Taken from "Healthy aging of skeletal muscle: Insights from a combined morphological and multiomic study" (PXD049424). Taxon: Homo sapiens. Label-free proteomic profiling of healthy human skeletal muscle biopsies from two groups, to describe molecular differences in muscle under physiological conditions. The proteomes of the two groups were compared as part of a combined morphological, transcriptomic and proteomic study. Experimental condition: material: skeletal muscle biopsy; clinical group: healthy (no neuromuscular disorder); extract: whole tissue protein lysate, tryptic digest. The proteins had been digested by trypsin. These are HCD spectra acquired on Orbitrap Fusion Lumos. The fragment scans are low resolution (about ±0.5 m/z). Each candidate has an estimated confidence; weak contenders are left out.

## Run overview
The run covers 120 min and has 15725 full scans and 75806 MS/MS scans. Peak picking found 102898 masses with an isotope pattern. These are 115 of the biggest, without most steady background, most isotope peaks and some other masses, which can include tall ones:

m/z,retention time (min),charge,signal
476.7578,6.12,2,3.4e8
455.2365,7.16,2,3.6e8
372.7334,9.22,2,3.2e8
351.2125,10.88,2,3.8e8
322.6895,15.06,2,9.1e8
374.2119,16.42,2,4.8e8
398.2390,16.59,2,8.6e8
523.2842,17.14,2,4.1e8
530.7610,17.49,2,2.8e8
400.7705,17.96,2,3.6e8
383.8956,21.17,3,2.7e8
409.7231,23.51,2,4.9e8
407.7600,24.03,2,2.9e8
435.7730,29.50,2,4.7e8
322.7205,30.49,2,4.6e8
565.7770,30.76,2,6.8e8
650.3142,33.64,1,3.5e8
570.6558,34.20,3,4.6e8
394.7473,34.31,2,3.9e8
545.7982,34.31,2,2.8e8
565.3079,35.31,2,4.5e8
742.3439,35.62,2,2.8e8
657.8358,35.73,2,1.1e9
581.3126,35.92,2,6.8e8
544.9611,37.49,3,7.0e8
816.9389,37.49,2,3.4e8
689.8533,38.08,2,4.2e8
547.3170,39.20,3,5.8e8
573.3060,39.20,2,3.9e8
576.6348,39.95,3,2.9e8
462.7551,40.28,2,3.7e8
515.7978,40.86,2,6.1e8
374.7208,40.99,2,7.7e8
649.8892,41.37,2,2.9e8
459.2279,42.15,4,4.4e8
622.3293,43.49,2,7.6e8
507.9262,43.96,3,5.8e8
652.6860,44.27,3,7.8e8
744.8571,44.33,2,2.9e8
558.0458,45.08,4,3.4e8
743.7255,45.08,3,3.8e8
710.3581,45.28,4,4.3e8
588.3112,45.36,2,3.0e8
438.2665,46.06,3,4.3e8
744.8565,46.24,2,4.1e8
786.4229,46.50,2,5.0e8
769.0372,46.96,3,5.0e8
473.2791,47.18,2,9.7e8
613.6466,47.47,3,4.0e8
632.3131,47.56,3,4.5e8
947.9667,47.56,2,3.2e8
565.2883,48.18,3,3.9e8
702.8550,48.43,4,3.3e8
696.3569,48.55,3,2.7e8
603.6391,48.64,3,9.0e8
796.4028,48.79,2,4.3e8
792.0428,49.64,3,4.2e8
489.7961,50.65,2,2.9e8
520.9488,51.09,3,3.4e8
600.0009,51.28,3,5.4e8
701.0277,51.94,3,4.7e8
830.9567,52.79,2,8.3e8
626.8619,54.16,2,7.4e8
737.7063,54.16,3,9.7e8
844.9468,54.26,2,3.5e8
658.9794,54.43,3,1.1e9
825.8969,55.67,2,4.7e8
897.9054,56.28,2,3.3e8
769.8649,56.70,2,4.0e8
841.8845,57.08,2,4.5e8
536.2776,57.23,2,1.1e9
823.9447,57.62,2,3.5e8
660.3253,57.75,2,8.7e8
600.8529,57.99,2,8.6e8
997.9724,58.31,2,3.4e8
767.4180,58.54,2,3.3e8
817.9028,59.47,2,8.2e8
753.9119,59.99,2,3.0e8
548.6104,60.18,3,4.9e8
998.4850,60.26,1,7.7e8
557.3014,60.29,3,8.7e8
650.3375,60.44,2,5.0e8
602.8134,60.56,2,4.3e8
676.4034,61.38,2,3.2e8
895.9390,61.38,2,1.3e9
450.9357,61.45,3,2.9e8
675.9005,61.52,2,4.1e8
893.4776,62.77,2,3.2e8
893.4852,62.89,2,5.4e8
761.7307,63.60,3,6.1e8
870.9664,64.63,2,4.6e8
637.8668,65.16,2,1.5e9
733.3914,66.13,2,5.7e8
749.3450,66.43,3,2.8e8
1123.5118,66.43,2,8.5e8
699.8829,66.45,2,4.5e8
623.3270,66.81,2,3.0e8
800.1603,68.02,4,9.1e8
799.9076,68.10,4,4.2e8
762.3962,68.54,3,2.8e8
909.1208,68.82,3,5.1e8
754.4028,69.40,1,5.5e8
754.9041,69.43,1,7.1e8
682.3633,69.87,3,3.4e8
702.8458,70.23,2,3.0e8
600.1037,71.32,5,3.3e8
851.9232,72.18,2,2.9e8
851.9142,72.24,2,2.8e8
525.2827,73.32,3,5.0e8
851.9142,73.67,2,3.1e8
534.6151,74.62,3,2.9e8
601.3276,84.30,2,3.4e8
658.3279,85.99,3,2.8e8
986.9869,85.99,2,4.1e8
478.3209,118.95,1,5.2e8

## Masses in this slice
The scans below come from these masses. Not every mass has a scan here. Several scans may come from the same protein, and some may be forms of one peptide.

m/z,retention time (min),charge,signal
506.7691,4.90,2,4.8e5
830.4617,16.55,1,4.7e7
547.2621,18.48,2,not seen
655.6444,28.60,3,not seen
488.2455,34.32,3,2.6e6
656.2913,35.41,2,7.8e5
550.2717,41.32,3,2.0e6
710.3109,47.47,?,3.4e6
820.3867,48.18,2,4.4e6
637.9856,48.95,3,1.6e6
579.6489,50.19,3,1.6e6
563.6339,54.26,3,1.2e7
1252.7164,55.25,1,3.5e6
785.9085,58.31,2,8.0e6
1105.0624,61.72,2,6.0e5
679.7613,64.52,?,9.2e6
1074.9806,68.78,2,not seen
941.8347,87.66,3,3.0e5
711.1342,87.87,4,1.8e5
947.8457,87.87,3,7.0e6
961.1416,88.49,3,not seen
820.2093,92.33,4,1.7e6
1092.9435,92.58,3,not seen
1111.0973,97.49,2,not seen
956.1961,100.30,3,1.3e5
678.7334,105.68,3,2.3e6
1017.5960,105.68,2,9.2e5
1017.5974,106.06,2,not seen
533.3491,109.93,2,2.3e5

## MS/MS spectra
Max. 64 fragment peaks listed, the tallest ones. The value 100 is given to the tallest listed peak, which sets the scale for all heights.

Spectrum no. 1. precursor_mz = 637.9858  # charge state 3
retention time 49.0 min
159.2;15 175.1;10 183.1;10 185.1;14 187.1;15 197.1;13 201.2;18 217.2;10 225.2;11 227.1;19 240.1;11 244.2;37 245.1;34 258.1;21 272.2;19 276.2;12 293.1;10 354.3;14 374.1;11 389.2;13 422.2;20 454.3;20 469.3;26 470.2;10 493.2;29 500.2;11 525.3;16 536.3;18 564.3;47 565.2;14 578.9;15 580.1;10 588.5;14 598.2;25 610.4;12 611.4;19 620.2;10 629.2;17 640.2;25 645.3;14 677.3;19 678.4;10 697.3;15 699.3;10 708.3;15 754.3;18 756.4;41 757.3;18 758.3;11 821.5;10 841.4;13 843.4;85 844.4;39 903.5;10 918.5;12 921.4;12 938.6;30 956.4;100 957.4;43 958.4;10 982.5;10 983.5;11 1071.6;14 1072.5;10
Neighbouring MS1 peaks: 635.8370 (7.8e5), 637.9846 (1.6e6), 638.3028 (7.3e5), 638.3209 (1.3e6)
Assignment: SRPIADGGSDISGYFLEK
Match probability: 99%
Matched peaks: {"276.2": "y2", "389.2": "y3", "699.3": "y5", "756.4": "y6", "843.4": "y7", "422.2": "y7++", "1071.6": "y9", "244.2": "b2", "454.3": "b4", "525.3": "b5", "640.2": "b6", "697.3": "b7", "754.3": "b8", "841.4": "b9", "578.9": "b12++", "258.1": "y2-H2O", "227.1": "b2-NH3", "536.3": "y4 or y9++", "956.4": "y8 or b10", "757.3": "y6 iso1", "844.4": "y7 iso1", "1072.5": "y9 iso1"}

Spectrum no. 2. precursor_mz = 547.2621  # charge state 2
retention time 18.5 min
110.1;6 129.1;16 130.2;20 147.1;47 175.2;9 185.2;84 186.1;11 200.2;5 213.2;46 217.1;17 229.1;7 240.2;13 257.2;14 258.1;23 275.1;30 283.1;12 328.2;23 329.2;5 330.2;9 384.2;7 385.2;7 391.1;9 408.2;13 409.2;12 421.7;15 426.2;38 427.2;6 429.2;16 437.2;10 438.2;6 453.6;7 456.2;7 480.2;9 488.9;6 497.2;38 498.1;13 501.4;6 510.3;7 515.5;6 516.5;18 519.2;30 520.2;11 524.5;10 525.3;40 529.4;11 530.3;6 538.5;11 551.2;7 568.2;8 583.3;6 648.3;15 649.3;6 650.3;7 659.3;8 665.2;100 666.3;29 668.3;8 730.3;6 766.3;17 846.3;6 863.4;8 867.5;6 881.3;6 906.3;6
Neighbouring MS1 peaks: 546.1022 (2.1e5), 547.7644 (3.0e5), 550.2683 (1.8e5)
Assignment: VLDTPAAC[Trioxidation]QK
Match probability: 90%
Matched peaks: {"147.1": "y1", "275.1": "y2", "426.2": "y3", "497.2": "y4", "568.2": "y5", "665.2": "y6", "766.3": "y7", "881.3": "y8", "213.2": "b2", "328.2": "b3", "429.2": "b4", "668.3": "b7", "129.1": "y1-H2O", "257.2": "y2-H2O", "258.1": "y2-NH3", "408.2": "y3-H2O", "480.2": "y4-NH3", "551.2": "y5-NH3", "648.3": "y6-NH3", "863.4": "y8-H2O", "650.3": "b7-H2O", "185.2": "a2", "538.5": "p-H2O++", "427.2": "y3 iso1", "498.1": "y4 iso1", "649.3": "y6-NH3 iso1", "666.3": "y6 iso1"}

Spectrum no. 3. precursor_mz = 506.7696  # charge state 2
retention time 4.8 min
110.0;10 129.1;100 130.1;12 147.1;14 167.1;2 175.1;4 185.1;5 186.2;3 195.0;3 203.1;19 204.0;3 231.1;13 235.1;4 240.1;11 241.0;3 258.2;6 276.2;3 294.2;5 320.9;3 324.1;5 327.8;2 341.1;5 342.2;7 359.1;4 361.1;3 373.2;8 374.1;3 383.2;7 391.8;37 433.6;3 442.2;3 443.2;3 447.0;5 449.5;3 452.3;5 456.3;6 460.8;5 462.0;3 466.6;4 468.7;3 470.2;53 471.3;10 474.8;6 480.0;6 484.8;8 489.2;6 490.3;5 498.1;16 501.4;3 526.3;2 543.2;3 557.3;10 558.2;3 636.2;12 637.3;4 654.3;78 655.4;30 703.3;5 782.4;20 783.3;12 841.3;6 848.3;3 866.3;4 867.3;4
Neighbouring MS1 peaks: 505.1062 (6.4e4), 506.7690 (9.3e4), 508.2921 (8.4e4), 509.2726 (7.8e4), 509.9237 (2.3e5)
Assignment: TEKPSPPEK
Match probability: 99%
Matched peaks: {"147.1": "y1", "276.2": "y2", "373.2": "y3", "470.2": "y4", "557.3": "y5", "654.3": "y6", "782.4": "y7", "391.8": "y7++", "231.1": "b2", "359.1": "b3", "456.3": "b4", "543.2": "b5", "866.3": "b8", "129.1": "y1-H2O", "258.2": "y2-H2O", "452.3": "y4-H2O", "636.2": "y6-H2O", "341.1": "b3-H2O", "342.2": "b3-NH3", "526.3": "b5-NH3", "848.3": "b8-H2O", "203.1": "a2", "498.1": "p-H2O++", "374.1": "y3 iso1", "471.3": "y4 iso1", "558.2": "y5 iso1", "655.4": "y6 iso1", "783.3": "y7 iso1"}

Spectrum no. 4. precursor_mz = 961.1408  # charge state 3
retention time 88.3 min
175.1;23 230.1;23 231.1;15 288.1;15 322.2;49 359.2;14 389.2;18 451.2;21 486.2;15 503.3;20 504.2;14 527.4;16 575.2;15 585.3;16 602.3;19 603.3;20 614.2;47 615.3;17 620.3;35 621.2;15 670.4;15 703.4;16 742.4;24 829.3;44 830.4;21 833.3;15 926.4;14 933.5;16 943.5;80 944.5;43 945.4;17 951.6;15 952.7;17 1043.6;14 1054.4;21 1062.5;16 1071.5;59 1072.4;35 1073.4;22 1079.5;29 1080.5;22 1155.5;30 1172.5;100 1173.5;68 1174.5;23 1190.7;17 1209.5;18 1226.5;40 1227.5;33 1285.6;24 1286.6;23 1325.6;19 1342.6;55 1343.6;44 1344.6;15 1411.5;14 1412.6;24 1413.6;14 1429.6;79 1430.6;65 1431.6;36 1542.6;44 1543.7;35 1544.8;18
Assignment: ASFTNVTETQFIISGLTQNSQYEFR
Match probability: 99%
Matched peaks: {"175.1": "y1", "322.2": "y2", "451.2": "y3", "614.2": "y4", "742.4": "y5", "829.3": "y6", "943.5": "y7", "1071.5": "y8", "1172.5": "y9", "1285.6": "y10", "1342.6": "y11", "1429.6": "y12", "1542.6": "y13", "620.3": "b6", "1079.5": "b10", "1226.5": "b11", "670.4": "b12++", "926.4": "y7-NH3", "1054.4": "y8-NH3", "1155.5": "y9-NH3", "1325.6": "y11-NH3", "1412.6": "y12-NH3", "288.1": "b3-H2O", "389.2": "b4-H2O", "503.3": "b5-H2O", "602.3": "b6-H2O", "603.3": "b6-NH3", "703.4": "b7-H2O", "833.3": "b8-NH3", "1062.5": "b10-NH3", "1209.5": "b11-NH3", "615.3": "y4 iso1", "621.2": "b6 iso1", "830.4": "y6 iso1", "944.5": "y7 iso1", "1072.4": "y8 iso1", "1080.5": "b10 iso1", "1173.5": "y9 iso1", "1227.5": "b11 iso1", "1286.6": "y10 iso1", "1343.6": "y11 iso1", "1413.6": "y12-NH3 iso1", "1430.6": "y12 iso1", "1543.7": "y13 iso1"}

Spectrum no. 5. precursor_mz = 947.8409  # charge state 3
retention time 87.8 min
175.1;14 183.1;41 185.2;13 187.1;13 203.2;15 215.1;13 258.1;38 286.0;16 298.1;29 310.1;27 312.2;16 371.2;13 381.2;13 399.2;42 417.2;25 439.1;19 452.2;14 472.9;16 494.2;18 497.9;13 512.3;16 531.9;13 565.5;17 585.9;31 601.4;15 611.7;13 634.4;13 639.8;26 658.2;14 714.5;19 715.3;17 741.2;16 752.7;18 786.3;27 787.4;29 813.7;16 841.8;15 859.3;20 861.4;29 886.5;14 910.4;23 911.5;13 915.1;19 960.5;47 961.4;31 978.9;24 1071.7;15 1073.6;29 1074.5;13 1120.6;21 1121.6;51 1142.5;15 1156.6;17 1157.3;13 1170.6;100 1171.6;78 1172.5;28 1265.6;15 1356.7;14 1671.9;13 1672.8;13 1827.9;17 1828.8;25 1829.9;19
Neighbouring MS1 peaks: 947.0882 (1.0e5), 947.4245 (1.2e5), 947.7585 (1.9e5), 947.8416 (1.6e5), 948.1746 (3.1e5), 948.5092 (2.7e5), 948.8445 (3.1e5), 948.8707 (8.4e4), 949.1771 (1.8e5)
Assignment: TTITIAWVKPLFDGGAPITGYTVEYK
Match probability: 99%
Matched peaks: {"310.1": "y2", "439.1": "y3", "859.3": "y7", "960.5": "y8", "1073.6": "y9", "1170.6": "y10", "585.9": "y10++", "1827.9": "y17", "978.9": "y18++", "1121.6": "y20++", "1156.6": "y21++", "203.2": "b2", "417.2": "b4", "601.4": "b6", "787.4": "b7", "886.5": "b8", "1671.9": "b16", "298.1": "b3-H2O", "399.2": "b4-H2O", "512.3": "b5-H2O", "175.1": "a2", "961.4": "y8 iso1", "1074.5": "y9 iso1", "1171.6": "y10 iso1", "1672.8": "b16 iso1"}

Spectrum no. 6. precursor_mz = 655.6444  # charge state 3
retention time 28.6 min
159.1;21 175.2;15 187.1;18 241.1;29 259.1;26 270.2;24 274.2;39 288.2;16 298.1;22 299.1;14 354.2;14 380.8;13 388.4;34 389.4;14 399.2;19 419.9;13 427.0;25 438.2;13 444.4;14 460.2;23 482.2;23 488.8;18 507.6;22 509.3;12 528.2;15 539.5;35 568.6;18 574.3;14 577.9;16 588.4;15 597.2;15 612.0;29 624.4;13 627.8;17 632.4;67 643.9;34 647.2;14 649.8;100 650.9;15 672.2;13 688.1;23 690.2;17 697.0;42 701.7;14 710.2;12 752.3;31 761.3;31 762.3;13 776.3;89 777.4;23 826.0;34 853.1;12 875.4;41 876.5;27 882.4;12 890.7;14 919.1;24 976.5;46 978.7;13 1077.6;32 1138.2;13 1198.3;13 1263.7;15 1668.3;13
Assignment: QGEEEEWTTVSTKGEVR
Match probability: 99%
Matched peaks: {"175.2": "y1", "274.2": "y2", "460.2": "y4", "588.4": "y5", "776.3": "y7", "875.4": "y8", "438.2": "y8++", "976.5": "y9", "488.8": "y9++", "1077.6": "y10", "539.5": "y10++", "1263.7": "y11", "632.4": "y11++", "697.0": "y12++", "761.3": "y13++", "826.0": "y14++", "890.7": "y15++", "919.1": "y16++", "752.3": "y13-H2O++", "298.1": "b3-NH3", "649.8": "p-H2O+++", "159.1": "W immonium", "777.4": "y7 iso1", "876.5": "y8 iso1"}

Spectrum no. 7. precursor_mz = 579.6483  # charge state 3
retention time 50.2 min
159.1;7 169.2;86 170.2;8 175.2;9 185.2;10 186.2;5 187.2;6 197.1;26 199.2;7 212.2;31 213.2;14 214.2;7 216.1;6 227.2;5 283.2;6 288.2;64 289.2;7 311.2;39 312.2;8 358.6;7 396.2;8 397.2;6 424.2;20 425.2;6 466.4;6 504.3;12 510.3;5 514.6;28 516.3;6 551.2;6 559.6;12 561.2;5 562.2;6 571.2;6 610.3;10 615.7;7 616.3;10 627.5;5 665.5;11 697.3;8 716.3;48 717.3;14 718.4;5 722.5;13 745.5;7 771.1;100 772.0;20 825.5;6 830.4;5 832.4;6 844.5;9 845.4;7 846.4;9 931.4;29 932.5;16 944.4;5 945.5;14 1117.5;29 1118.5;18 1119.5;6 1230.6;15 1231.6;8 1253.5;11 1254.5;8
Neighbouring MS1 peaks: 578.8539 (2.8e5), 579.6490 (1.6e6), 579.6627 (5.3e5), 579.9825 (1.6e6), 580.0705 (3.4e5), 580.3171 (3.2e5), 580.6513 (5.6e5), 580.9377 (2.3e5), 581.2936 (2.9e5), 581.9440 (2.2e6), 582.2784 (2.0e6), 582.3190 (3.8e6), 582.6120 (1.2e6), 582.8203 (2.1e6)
Assignment: PVPNVLWSKPDTDLR
Match probability: 99%
Matched peaks: {"175.2": "y1", "288.2": "y2", "504.3": "y4", "716.3": "y6", "358.6": "y6++", "844.5": "y7", "931.4": "y8", "466.4": "y8++", "311.2": "y8+++", "1117.5": "y9", "1230.6": "y10", "615.7": "y10++", "665.5": "y11++", "722.5": "y12++", "771.1": "y13++", "514.6": "y13+++", "197.1": "b2", "169.2": "a2", "559.6": "y9++ or b10++", "159.1": "W immonium", "717.3": "y6 iso1", "932.5": "y8 iso1", "1231.6": "y10 iso1"}

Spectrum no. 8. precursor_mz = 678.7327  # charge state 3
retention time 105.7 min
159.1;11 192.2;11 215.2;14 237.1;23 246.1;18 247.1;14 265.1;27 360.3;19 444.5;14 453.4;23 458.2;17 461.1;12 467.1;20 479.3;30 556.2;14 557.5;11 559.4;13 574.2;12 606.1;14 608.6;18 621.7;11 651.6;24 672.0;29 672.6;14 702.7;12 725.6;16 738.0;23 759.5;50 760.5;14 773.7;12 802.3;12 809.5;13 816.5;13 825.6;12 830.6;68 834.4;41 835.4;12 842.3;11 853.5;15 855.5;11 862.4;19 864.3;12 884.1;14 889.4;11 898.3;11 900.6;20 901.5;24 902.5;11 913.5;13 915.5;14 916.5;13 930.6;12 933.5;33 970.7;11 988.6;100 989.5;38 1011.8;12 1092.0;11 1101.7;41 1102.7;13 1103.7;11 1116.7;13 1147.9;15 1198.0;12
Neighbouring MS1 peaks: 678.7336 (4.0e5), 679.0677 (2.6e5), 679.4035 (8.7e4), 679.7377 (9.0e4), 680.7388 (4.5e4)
Assignment: YTLTIQNVLSAASLTLVVK
Match probability: 99%
Matched peaks: {"246.1": "y2", "458.2": "y4", "559.4": "y5", "759.5": "y7", "830.6": "y8", "901.5": "y9", "988.6": "y10", "1101.7": "y11", "265.1": "b2", "479.3": "b4", "834.4": "b7", "933.5": "b8", "461.1": "b4-H2O", "574.2": "b5-H2O", "915.5": "b8-H2O", "237.1": "a2", "760.5": "y7 iso1", "835.4": "b7 iso1", "902.5": "y9 iso1", "989.5": "y10 iso1", "1102.7": "y11 iso1"}

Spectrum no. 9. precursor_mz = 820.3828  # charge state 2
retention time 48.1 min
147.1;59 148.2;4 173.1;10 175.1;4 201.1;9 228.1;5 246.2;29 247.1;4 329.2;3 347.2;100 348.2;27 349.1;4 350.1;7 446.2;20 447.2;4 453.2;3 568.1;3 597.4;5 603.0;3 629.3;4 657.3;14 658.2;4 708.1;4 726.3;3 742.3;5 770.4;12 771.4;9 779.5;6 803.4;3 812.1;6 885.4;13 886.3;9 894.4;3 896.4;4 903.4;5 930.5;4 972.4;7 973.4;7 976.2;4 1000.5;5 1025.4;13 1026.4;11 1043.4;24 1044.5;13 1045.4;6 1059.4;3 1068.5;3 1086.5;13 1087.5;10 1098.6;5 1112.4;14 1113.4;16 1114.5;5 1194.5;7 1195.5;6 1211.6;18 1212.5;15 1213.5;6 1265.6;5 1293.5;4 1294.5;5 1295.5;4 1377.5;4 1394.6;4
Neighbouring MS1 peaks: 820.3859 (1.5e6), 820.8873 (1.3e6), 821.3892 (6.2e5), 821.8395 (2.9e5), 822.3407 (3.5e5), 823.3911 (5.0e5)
Assignment: FGISDHIDSAC[Trioxidation]VTVK
Match probability: 90%
Matched peaks: {"147.1": "y1", "246.2": "y2", "347.2": "y3", "446.2": "y4", "597.4": "y5", "657.3": "b6", "770.4": "b7", "885.4": "b8", "972.4": "b9", "1043.4": "b10", "1194.5": "b11", "1293.5": "b12", "1394.6": "b13", "228.1": "y2-H2O", "329.2": "y3-H2O", "1025.4": "b10-H2O", "1377.5": "b13-NH3", "629.3": "a6", "1265.6": "a12", "447.2": "y4 iso1", "658.2": "b6 iso1", "886.3": "b8 iso1", "1026.4": "b10-H2O iso1", "1044.5": "b10 iso1", "1195.5": "b11 iso1"}

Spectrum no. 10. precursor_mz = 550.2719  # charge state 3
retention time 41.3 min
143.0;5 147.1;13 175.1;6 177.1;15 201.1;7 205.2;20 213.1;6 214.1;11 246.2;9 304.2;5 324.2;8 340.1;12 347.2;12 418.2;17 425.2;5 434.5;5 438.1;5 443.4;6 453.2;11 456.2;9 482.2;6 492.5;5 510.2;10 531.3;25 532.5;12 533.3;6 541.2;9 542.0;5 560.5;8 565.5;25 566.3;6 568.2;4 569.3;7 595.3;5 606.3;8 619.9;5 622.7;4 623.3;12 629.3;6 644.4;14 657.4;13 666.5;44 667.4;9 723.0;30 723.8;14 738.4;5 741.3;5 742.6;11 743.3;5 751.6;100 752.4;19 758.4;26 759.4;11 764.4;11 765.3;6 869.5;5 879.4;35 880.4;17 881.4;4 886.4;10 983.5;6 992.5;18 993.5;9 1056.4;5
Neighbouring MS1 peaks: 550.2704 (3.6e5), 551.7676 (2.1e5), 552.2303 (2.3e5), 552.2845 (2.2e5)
Against scan 9, the neutral mass is about 9.04 Da heavier. The peaks in common include scan 9's y1, y2 and y3. Moved by the same mass: scan 9's y5 to 606.3.
Assignment: FGISDHIDSAC[Carbamidomethyl]VTVK
Match probability: 99%
Matched peaks: {"147.1": "y1", "246.2": "y2", "347.2": "y3", "606.3": "y5", "764.4": "y7", "879.4": "y8", "992.5": "y9", "565.5": "y10++", "666.5": "y12++", "723.0": "y13++", "751.6": "y14++", "205.2": "b2", "443.4": "b8++", "177.1": "a2", "629.3": "a6", "657.4": "b6 or y12-H2O++", "765.3": "y7 iso1", "880.4": "y8 iso1", "993.5": "y9 iso1"}

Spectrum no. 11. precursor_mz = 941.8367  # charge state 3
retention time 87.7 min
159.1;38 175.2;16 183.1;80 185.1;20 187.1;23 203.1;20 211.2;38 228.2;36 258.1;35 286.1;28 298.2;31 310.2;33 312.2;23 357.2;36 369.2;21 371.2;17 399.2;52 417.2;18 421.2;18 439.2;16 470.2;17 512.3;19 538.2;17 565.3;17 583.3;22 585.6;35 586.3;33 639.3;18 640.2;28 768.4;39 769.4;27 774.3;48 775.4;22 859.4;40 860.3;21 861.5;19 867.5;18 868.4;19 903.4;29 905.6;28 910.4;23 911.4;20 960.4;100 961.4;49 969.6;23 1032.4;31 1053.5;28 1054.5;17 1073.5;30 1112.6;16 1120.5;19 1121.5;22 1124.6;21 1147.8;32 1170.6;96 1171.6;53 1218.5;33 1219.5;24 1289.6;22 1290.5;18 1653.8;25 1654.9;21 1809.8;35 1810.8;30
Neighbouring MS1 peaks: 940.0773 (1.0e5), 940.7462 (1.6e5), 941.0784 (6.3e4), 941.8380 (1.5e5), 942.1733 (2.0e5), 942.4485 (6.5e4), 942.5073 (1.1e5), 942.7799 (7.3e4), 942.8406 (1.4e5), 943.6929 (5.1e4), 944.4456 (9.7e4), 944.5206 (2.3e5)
Compared with scan 5, this peptide measures about 18.01 Da lighter. Recurring here: scan 5's b4, y2, y3, y7, y8, y9, y10 and y10++. Shifted by that mass, divided by the ion's charge: that scan's b16 to 1653.8, y17 to 1809.8, y18++ to 969.6, y21++ to 1147.8.
Assignment: TTITIAWVKPLFD[Dehydrated]GGAPITGYTVEYK
Match probability: 70%
Also possible: something else (30%)
Matched peaks: {"310.2": "y2", "439.2": "y3", "538.2": "y4", "639.3": "y5", "859.4": "y7", "960.4": "y8", "1073.5": "y9", "1170.6": "y10", "586.3": "y10++", "1809.8": "y17", "905.6": "y17++", "969.6": "y18++", "1147.8": "y21++", "203.1": "b2", "417.2": "b4", "1653.8": "b16", "185.1": "b2-H2O", "298.2": "b3-H2O", "399.2": "b4-H2O", "512.3": "b5-H2O", "583.3": "b6-H2O", "175.2": "a2", "421.2": "y3-H2O or y7-H2O++", "867.5": "b17-NH3++ or b17-H2O++", "159.1": "W immonium", "860.3": "y7 iso1", "961.4": "y8 iso1", "1171.6": "y10 iso1", "1654.9": "b16 iso1", "1810.8": "y17 iso1"}

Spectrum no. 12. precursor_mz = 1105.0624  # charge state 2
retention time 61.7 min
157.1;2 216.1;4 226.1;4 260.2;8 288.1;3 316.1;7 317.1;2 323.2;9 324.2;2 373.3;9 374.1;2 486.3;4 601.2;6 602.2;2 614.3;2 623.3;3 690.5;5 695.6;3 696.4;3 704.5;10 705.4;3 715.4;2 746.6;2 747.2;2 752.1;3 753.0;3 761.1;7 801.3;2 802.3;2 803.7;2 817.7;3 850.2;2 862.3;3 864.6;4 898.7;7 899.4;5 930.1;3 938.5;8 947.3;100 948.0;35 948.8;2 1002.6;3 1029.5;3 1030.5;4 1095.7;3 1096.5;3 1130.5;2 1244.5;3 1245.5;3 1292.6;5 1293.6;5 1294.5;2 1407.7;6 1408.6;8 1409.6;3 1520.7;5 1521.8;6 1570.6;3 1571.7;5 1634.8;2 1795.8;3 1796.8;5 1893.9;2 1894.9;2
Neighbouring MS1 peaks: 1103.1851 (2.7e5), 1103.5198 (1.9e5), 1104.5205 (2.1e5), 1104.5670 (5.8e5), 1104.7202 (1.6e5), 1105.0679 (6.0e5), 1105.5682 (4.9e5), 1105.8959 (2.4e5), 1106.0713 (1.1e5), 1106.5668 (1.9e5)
Assignment: WEPPKYDGGSQVTN[Deamidated]YILLK
Match probability: 50%
Also possible: WEPPKYDGGSQ[Deamidated]VTNYILLK (30%); something else (20%)
Localization is not certain.
Matched peaks, taking the likeliest candidate: {"260.2": "y2", "373.3": "y3", "486.3": "y4", "1408.6": "y13", "704.5": "y13++", "1571.7": "y14", "1796.8": "y16", "1893.9": "y17", "947.3": "y17++", "316.1": "b2", "801.3": "b6", "1030.5": "b9", "1245.5": "b11", "899.4": "b7-NH3", "288.1": "a2", "374.1": "y3 iso1", "1409.6": "y13 iso1", "1894.9": "y17 iso1"}

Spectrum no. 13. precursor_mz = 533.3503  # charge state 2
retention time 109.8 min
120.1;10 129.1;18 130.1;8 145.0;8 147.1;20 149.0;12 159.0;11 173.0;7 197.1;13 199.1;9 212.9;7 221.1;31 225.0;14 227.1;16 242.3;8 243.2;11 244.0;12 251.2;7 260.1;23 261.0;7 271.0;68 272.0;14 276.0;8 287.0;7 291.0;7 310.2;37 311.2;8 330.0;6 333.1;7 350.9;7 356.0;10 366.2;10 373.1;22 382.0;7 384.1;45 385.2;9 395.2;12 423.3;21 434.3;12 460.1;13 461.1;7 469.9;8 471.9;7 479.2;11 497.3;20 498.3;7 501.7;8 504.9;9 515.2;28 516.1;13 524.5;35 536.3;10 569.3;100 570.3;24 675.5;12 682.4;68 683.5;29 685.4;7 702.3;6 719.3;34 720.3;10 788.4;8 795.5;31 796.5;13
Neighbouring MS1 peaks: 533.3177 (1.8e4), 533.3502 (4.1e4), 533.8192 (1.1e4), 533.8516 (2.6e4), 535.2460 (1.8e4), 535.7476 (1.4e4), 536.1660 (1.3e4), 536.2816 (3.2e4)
Assignment: [Formyl]-ELLLPVLIK
Match probability: 80%
Also possible: something else (20%)
Matched peaks: {"147.1": "y1", "260.1": "y2", "373.1": "y3", "569.3": "y5", "682.4": "y6", "795.5": "y7", "271.0": "b2", "384.1": "b3", "497.3": "b4", "129.1": "y1-H2O", "366.2": "b3-H2O", "479.2": "b4-H2O", "788.4": "b7-H2O", "243.2": "a2 or y2-NH3", "524.5": "p-H2O++", "385.2": "b3 iso1", "498.3": "b4 iso1", "570.3": "y5 iso1", "683.5": "y6 iso1", "796.5": "y7 iso1"}

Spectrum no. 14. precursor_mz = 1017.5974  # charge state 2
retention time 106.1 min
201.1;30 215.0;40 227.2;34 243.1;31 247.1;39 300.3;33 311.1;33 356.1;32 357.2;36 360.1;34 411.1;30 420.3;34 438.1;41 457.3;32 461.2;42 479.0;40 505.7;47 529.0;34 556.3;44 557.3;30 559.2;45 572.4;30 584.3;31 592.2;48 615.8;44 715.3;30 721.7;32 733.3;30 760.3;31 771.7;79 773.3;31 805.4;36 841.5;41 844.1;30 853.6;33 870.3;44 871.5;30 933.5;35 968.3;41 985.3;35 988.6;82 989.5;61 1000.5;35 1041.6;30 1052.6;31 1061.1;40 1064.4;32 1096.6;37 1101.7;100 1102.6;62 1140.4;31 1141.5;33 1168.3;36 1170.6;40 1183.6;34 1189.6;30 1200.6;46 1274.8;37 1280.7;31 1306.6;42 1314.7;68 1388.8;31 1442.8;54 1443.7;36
The same neutral mass as scan 8, in a different charge state and at about the same time. Recurring here: scan 8's b4, b8, y5, y10 and y11.
Assignment: YTLTIQNVLSAASLTLVVK
Match probability: 90%
Matched peaks: {"559.2": "y5", "988.6": "y10", "1101.7": "y11", "1200.6": "y12", "1314.7": "y13", "1442.8": "y14", "479.0": "b4", "592.2": "b5", "933.5": "b8", "247.1": "b2-H2O", "360.1": "b3-H2O", "461.2": "b4-H2O", "989.5": "y10 iso1", "1102.6": "y11 iso1", "1443.7": "y14 iso1"}

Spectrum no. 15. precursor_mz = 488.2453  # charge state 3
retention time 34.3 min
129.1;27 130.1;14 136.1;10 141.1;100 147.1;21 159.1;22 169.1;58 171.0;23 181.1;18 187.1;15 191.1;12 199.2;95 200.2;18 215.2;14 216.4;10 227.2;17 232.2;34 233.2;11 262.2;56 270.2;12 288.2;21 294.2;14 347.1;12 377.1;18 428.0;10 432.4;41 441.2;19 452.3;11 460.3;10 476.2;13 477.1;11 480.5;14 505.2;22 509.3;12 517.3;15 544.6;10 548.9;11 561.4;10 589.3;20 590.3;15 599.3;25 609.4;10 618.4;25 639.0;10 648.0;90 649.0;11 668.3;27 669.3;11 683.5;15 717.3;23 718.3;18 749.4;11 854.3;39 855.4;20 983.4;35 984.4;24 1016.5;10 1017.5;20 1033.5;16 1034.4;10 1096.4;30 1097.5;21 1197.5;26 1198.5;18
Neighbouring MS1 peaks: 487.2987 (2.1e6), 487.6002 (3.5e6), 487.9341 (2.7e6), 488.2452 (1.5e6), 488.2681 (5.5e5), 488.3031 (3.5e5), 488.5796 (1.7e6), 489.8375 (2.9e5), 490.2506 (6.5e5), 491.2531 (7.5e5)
Assignment: PAPTIEWYKDDK
Match probability: 99%
Matched peaks: {"147.1": "y1", "262.2": "y2", "377.1": "y3", "505.2": "y4", "668.3": "y5", "854.3": "y6", "428.0": "y6++", "983.4": "y7", "1096.4": "y8", "548.9": "y8++", "1197.5": "y9", "599.3": "y9++", "648.0": "y10++", "432.4": "y10+++", "683.5": "y11++", "169.1": "b2", "609.4": "b6", "639.0": "y10-H2O++", "141.1": "a2", "452.3": "a5", "136.1": "Y immonium", "159.1": "W immonium", "669.3": "y5 iso1", "855.4": "y6 iso1", "984.4": "y7 iso1", "1097.5": "y8 iso1", "1198.5": "y9 iso1"}

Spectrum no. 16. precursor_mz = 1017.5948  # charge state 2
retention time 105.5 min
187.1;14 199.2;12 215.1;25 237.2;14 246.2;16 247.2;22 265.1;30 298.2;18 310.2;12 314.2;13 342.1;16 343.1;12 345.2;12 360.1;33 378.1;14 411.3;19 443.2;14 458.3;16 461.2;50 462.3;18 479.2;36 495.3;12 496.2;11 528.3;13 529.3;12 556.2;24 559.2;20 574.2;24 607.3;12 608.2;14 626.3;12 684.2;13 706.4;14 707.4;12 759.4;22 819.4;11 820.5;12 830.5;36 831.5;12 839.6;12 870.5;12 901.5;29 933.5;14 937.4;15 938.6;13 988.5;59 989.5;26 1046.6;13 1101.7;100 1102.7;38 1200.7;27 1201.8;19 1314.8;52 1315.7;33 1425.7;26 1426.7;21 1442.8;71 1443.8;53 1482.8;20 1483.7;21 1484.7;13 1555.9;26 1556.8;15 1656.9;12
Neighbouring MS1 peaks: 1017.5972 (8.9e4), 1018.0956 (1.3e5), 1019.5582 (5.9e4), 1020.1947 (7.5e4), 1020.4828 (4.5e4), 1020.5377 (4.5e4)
The same neutral mass as scan 8, in a different charge state and at about the same time. Shared peaks include scan 8's y2, y4, y5, y7, y8, y9, y10 and y11.
Assignment: YTLTIQNVLSAASLTLVVK
Match probability: 99%
Matched peaks: {"246.2": "y2", "345.2": "y3", "458.3": "y4", "559.2": "y5", "759.4": "y7", "830.5": "y8", "901.5": "y9", "988.5": "y10", "1101.7": "y11", "1200.7": "y12", "1314.8": "y13", "1442.8": "y14", "1555.9": "y15", "1656.9": "y16", "265.1": "b2", "378.1": "b3", "479.2": "b4", "933.5": "b8", "1046.6": "b9", "1425.7": "y14-NH3", "247.2": "b2-H2O", "360.1": "b3-H2O", "461.2": "b4-H2O", "574.2": "b5-H2O", "237.2": "a2", "462.3": "b4-H2O iso1", "831.5": "y8 iso1", "989.5": "y10 iso1", "1102.7": "y11 iso1", "1201.8": "y12 iso1", "1315.7": "y13 iso1", "1426.7": "y14-NH3 iso1", "1443.8": "y14 iso1", "1556.8": "y15 iso1"}

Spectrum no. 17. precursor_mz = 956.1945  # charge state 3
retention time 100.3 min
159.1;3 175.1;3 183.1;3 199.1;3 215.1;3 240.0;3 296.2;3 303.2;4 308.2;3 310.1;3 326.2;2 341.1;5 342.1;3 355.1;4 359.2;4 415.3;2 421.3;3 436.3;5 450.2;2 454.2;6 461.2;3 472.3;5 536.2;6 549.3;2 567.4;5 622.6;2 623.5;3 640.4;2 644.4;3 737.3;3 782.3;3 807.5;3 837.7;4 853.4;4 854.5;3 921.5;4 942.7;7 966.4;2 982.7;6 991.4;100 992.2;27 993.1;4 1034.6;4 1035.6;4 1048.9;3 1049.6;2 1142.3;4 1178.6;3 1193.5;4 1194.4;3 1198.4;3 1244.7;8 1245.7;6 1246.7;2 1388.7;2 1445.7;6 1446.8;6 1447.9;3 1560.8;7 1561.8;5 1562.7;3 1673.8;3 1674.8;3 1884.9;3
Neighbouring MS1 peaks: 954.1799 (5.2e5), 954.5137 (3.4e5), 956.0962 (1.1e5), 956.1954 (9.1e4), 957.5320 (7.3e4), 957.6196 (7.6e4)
Assignment: GTVTLLWDPPLIDGGSPIINYVIEKR
Match probability: 99%
Matched peaks: {"175.1": "y1", "303.2": "y2", "644.4": "y5", "807.5": "y6", "921.5": "y7", "461.2": "y7++", "1034.6": "y8", "1244.7": "y10", "1388.7": "y12", "1445.7": "y13", "1560.8": "y14", "1673.8": "y15", "942.7": "y17++", "991.4": "y18++", "359.2": "b4", "472.3": "b5", "1193.5": "b11", "415.3": "y3-NH3", "240.0": "b3-H2O", "341.1": "b4-H2O", "454.2": "b5-H2O", "567.4": "b6-H2O", "1194.4": "b11 iso1", "1446.8": "y13 iso1", "1561.8": "y14 iso1", "1674.8": "y15 iso1"}

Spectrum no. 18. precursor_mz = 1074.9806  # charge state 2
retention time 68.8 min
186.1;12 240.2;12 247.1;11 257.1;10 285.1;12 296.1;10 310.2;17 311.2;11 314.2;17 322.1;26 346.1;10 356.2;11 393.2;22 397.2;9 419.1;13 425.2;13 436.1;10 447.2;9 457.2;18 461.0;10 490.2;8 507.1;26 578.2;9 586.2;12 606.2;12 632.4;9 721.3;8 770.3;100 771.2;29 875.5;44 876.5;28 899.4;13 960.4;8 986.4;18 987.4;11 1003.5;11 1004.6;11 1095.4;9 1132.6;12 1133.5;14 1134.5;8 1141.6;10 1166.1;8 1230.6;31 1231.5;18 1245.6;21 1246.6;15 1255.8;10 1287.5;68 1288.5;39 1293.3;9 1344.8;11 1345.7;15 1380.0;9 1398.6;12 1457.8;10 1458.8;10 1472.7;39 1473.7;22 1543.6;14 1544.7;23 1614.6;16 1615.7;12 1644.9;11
Assignment: VC[Trioxidation]AVNAAGQGPFSEPSEFYK
Match probability: 75%
Also possible: something else (25%)
Matched peaks: {"310.2": "y2", "457.2": "y3", "586.2": "y4", "770.3": "y6", "899.4": "y7", "986.4": "y8", "1133.5": "y9", "1230.6": "y10", "1287.5": "y11", "1472.7": "y13", "1543.6": "y14", "1614.6": "y15", "322.1": "b3", "606.2": "b6", "1398.6": "y12-NH3", "393.2": "a4", "507.1": "a5", "578.2": "a6", "771.2": "y6 iso1", "987.4": "y8 iso1", "1134.5": "y9 iso1", "1231.5": "y10 iso1", "1288.5": "y11 iso1", "1473.7": "y13 iso1", "1615.7": "y15 iso1"}

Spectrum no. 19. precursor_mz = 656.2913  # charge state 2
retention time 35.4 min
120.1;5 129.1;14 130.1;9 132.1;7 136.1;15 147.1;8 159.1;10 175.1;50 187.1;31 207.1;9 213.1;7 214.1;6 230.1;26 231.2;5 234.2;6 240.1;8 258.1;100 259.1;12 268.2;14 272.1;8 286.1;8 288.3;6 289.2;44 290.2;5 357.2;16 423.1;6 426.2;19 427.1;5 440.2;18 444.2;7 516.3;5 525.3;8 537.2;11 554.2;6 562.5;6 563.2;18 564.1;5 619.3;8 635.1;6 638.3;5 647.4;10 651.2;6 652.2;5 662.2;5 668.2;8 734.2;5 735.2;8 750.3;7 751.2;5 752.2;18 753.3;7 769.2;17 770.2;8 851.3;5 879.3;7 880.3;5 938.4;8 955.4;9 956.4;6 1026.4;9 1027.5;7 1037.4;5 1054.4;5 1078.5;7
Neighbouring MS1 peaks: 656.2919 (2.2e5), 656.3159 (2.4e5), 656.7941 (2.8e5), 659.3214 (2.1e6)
Assignment: AWVSVTNNC[Trioxidation]NR
Match probability: 90%
Matched peaks: {"175.1": "y1", "289.2": "y2", "440.2": "y3", "554.2": "y4", "668.2": "y5", "769.2": "y6", "955.4": "y8", "1054.4": "y9", "258.1": "b2", "357.2": "b3", "444.2": "b4", "272.1": "y2-NH3", "423.1": "y3-NH3", "537.2": "y4-NH3", "651.2": "y5-NH3", "752.2": "y6-NH3", "851.3": "y7-NH3", "938.4": "y8-NH3", "1037.4": "y9-NH3", "240.1": "b2-H2O", "426.2": "b4-H2O", "525.3": "b5-H2O", "230.1": "a2", "647.4": "p-H2O++", "159.1": "W immonium", "427.1": "b4-H2O iso1", "753.3": "y6-NH3 iso1", "770.2": "y6 iso1", "956.4": "y8 iso1"}

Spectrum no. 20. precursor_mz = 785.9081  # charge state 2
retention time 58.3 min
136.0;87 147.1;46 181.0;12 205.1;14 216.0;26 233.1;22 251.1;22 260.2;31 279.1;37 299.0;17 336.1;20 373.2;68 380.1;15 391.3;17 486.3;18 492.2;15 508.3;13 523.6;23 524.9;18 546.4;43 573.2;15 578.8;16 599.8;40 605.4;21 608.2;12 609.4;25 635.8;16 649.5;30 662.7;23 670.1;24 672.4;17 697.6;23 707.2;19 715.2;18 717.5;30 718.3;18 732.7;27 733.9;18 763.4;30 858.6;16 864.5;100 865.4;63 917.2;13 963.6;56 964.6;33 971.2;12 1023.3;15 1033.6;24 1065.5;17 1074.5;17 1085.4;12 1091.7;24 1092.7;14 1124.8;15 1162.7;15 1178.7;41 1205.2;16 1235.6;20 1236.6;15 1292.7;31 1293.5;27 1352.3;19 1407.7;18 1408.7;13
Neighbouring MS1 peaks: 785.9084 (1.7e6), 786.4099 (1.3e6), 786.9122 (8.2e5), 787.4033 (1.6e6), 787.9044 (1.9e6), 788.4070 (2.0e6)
Assignment: YDGGSQVTNYILLK
Match probability: 99%
Matched peaks: {"147.1": "y1", "260.2": "y2", "373.2": "y3", "486.3": "y4", "649.5": "y5", "763.4": "y6", "864.5": "y7", "963.6": "y8", "1091.7": "y9", "546.4": "y9++", "1178.7": "y10", "1235.6": "y11", "1292.7": "y12", "1407.7": "y13", "279.1": "b2", "336.1": "b3", "608.2": "b6", "707.2": "b7", "1085.4": "b10", "251.1": "a2", "865.4": "y7 iso1", "964.6": "y8 iso1", "1092.7": "y9 iso1", "1236.6": "y11 iso1", "1293.5": "y12 iso1", "1408.7": "y13 iso1"}

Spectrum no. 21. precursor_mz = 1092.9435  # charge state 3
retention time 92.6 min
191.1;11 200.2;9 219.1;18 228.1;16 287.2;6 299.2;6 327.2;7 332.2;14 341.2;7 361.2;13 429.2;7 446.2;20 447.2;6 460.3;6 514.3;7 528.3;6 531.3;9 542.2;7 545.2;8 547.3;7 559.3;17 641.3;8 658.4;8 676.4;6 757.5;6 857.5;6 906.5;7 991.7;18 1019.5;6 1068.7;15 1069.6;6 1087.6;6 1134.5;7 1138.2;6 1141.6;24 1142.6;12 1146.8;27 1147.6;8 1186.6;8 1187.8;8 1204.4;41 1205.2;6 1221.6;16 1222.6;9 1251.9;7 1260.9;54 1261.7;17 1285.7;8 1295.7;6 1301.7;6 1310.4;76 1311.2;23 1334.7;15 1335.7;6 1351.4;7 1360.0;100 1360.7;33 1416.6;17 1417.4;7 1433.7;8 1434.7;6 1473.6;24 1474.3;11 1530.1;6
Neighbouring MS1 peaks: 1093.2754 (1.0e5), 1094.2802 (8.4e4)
Assignment: AFINIVVLDRPGPPTGPVVISDITEESVTLK
Match probability: 99%
Matched peaks: {"361.2": "y3", "460.3": "y4", "547.3": "y5", "676.4": "y6", "906.5": "y8", "1019.5": "y9", "1134.5": "y10", "1221.6": "y11", "1334.7": "y12", "1433.7": "y13", "991.7": "y19++", "1068.7": "y21++", "1146.8": "y22++", "1204.4": "y23++", "1260.9": "y24++", "1310.4": "y25++", "1360.0": "y26++", "1416.6": "y27++", "1473.6": "y28++", "1530.1": "y29++", "219.1": "b2", "332.2": "b3", "446.2": "b4", "559.3": "b5", "658.4": "b6", "757.5": "b7", "1141.6": "b10", "1295.7": "b12", "1186.6": "b23++", "429.2": "b4-NH3", "542.2": "b5-NH3", "641.3": "b6-NH3", "191.1": "a2", "531.3": "a5", "447.2": "b4 iso1", "1142.6": "b10 iso1", "1222.6": "y11 iso1", "1335.7": "y12 iso1", "1434.7": "y13 iso1"}

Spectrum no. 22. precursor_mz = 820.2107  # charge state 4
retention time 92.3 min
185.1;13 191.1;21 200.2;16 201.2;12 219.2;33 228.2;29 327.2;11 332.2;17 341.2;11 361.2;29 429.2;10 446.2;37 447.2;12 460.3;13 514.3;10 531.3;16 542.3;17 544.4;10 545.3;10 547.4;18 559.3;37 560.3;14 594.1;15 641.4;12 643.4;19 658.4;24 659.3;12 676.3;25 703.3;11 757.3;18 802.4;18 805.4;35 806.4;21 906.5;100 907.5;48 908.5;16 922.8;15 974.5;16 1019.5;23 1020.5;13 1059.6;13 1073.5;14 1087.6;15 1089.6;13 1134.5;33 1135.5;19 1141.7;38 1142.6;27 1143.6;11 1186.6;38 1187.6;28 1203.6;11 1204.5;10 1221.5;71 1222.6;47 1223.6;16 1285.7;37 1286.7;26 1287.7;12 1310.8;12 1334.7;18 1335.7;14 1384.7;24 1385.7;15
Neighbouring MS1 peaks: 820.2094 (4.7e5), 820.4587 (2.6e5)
Assignment: AFINIVVLDRPGPPTGPVVISDITEESVTLK isolated at M+1
Match probability: 90%
Matched peaks: {"361.2": "y3", "460.3": "y4", "547.4": "y5", "676.3": "y6", "805.4": "y7", "906.5": "y8", "1019.5": "y9", "1134.5": "y10", "1221.5": "y11", "1334.7": "y12", "219.2": "b2", "332.2": "b3", "446.2": "b4", "559.3": "b5", "658.4": "b6", "757.3": "b7", "1141.7": "b10", "922.8": "b18++", "1186.6": "b23++", "1203.6": "y11-H2O", "1059.6": "y21-H2O++", "429.2": "b4-NH3", "542.3": "b5-NH3", "641.4": "b6-NH3", "191.1": "a2", "531.3": "a5", "447.2": "b4 iso1", "560.3": "b5 iso1", "806.4": "y7 iso1", "907.5": "y8 iso1", "1020.5": "y9 iso1", "1135.5": "y10 iso1", "1142.6": "b10 iso1", "1222.6": "y11 iso1", "1335.7": "y12 iso1"}

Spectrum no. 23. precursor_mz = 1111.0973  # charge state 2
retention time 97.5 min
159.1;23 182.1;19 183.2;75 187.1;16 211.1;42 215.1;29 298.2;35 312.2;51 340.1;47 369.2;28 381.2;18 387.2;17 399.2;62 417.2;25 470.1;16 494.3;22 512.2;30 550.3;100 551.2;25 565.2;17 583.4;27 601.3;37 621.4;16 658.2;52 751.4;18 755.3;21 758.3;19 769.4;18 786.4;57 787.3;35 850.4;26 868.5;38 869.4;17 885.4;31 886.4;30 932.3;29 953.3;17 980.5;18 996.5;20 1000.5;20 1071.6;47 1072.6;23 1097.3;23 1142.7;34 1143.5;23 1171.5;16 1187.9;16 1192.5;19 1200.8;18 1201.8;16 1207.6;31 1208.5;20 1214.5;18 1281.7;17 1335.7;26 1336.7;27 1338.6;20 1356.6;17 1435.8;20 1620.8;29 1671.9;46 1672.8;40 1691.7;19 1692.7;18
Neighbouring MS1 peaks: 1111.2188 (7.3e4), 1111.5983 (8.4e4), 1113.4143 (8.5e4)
Relative to scan 5, this peptide measures about 620.32 Da lighter. The peaks in common include scan 5's b4, b6, b8 and b16. Moved by the same mass: that scan's y8 to 340.1 (y3 here), y10 to 550.3 (y5 here), y17 to 1207.6 (y12 here).
Assignment: TTITIAWVKPLFDGGAPITGY
Match probability: 99%
Matched peaks: {"182.1": "y1", "340.1": "y3", "550.3": "y5", "621.4": "y6", "850.4": "y9", "1207.6": "y12", "1335.7": "y13", "1620.8": "y15", "1691.7": "y16", "417.2": "b4", "601.3": "b6", "886.4": "b8", "1671.9": "b16", "298.2": "b3-H2O", "399.2": "b4-H2O", "512.2": "b5-H2O", "583.4": "b6-H2O", "769.4": "b7-H2O", "868.5": "b8-H2O", "996.5": "b9-H2O", "159.1": "W immonium", "551.2": "y5 iso1", "869.4": "b8-H2O iso1", "1208.5": "y12 iso1", "1336.7": "y13 iso1", "1672.8": "b16 iso1", "1692.7": "y16 iso1"}

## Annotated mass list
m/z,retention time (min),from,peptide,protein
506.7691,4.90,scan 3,TEKPSPPEK,TTN
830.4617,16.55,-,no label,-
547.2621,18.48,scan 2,VLDTPAAC[Trioxidation]QK,TTN
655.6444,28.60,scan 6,QGEEEEWTTVSTKGEVR,TTN
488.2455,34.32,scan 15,PAPTIEWYKDDK,TTN
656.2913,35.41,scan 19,AWVSVTNNC[Trioxidation]NR,TTN
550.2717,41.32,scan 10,FGISDHIDSAC[Carbamidomethyl]VTVK,TTN
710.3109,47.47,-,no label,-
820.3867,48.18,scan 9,FGISDHIDSAC[Trioxidation]VTVK,TTN
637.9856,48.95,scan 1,SRPIADGGSDISGYFLEK,TTN
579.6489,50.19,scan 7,PVPNVLWSKPDTDLR,TTN
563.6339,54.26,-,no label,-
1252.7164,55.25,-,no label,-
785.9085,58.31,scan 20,YDGGSQVTNYILLK,TTN
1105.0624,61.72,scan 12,WEPPKYDGGSQVTN[Deamidated]YILLK (only a guess),"TTN, if the peptide is right"
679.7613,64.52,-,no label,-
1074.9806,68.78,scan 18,VC[Trioxidation]AVNAAGQGPFSEPSEFYK (uncertain),"TTN, if the peptide is right"
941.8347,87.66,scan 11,TTITIAWVKPLFD[Dehydrated]GGAPITGYTVEYK (uncertain),"TTN, if the peptide is right"
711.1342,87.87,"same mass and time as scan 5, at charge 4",TTITIAWVKPLFDGGAPITGYTVEYK,TTN
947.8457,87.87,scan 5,TTITIAWVKPLFDGGAPITGYTVEYK,TTN
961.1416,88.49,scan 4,ASFTNVTETQFIISGLTQNSQYEFR,TTN
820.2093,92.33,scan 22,AFINIVVLDRPGPPTGPVVISDITEESVTLK isolated at M+1,TTN
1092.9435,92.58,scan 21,AFINIVVLDRPGPPTGPVVISDITEESVTLK,TTN
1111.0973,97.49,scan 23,TTITIAWVKPLFDGGAPITGY,TTN
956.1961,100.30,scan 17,GTVTLLWDPPLIDGGSPIINYVIEKR,TTN
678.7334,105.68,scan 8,YTLTIQNVLSAASLTLVVK,TTN
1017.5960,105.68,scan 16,YTLTIQNVLSAASLTLVVK,TTN
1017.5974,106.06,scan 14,YTLTIQNVLSAASLTLVVK,TTN
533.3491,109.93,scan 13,[Formyl]-ELLLPVLIK (uncertain),"TTN, if the peptide is right"

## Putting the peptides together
- Scans 1, 2, 3, 4, 5, 6, 7, 8, 9, 10, 14, 15, 16, 17, 19, 20, 21, 22 and 23: 15 peptides of Titin (TTN, Q8WZ42). These scans cover residues 27025-27050, 27141-27155, 27182-27200, 27250-27260, 27299-27307, 27487-27517, 27523-27536, 27577-27591, 27744-27768, 27827-27838, 28014-28031, 28134-28150, 28289-28298 and 28307-28332 of its 34350 residues. Scans 11, 12, 13 and 18 may belong here too.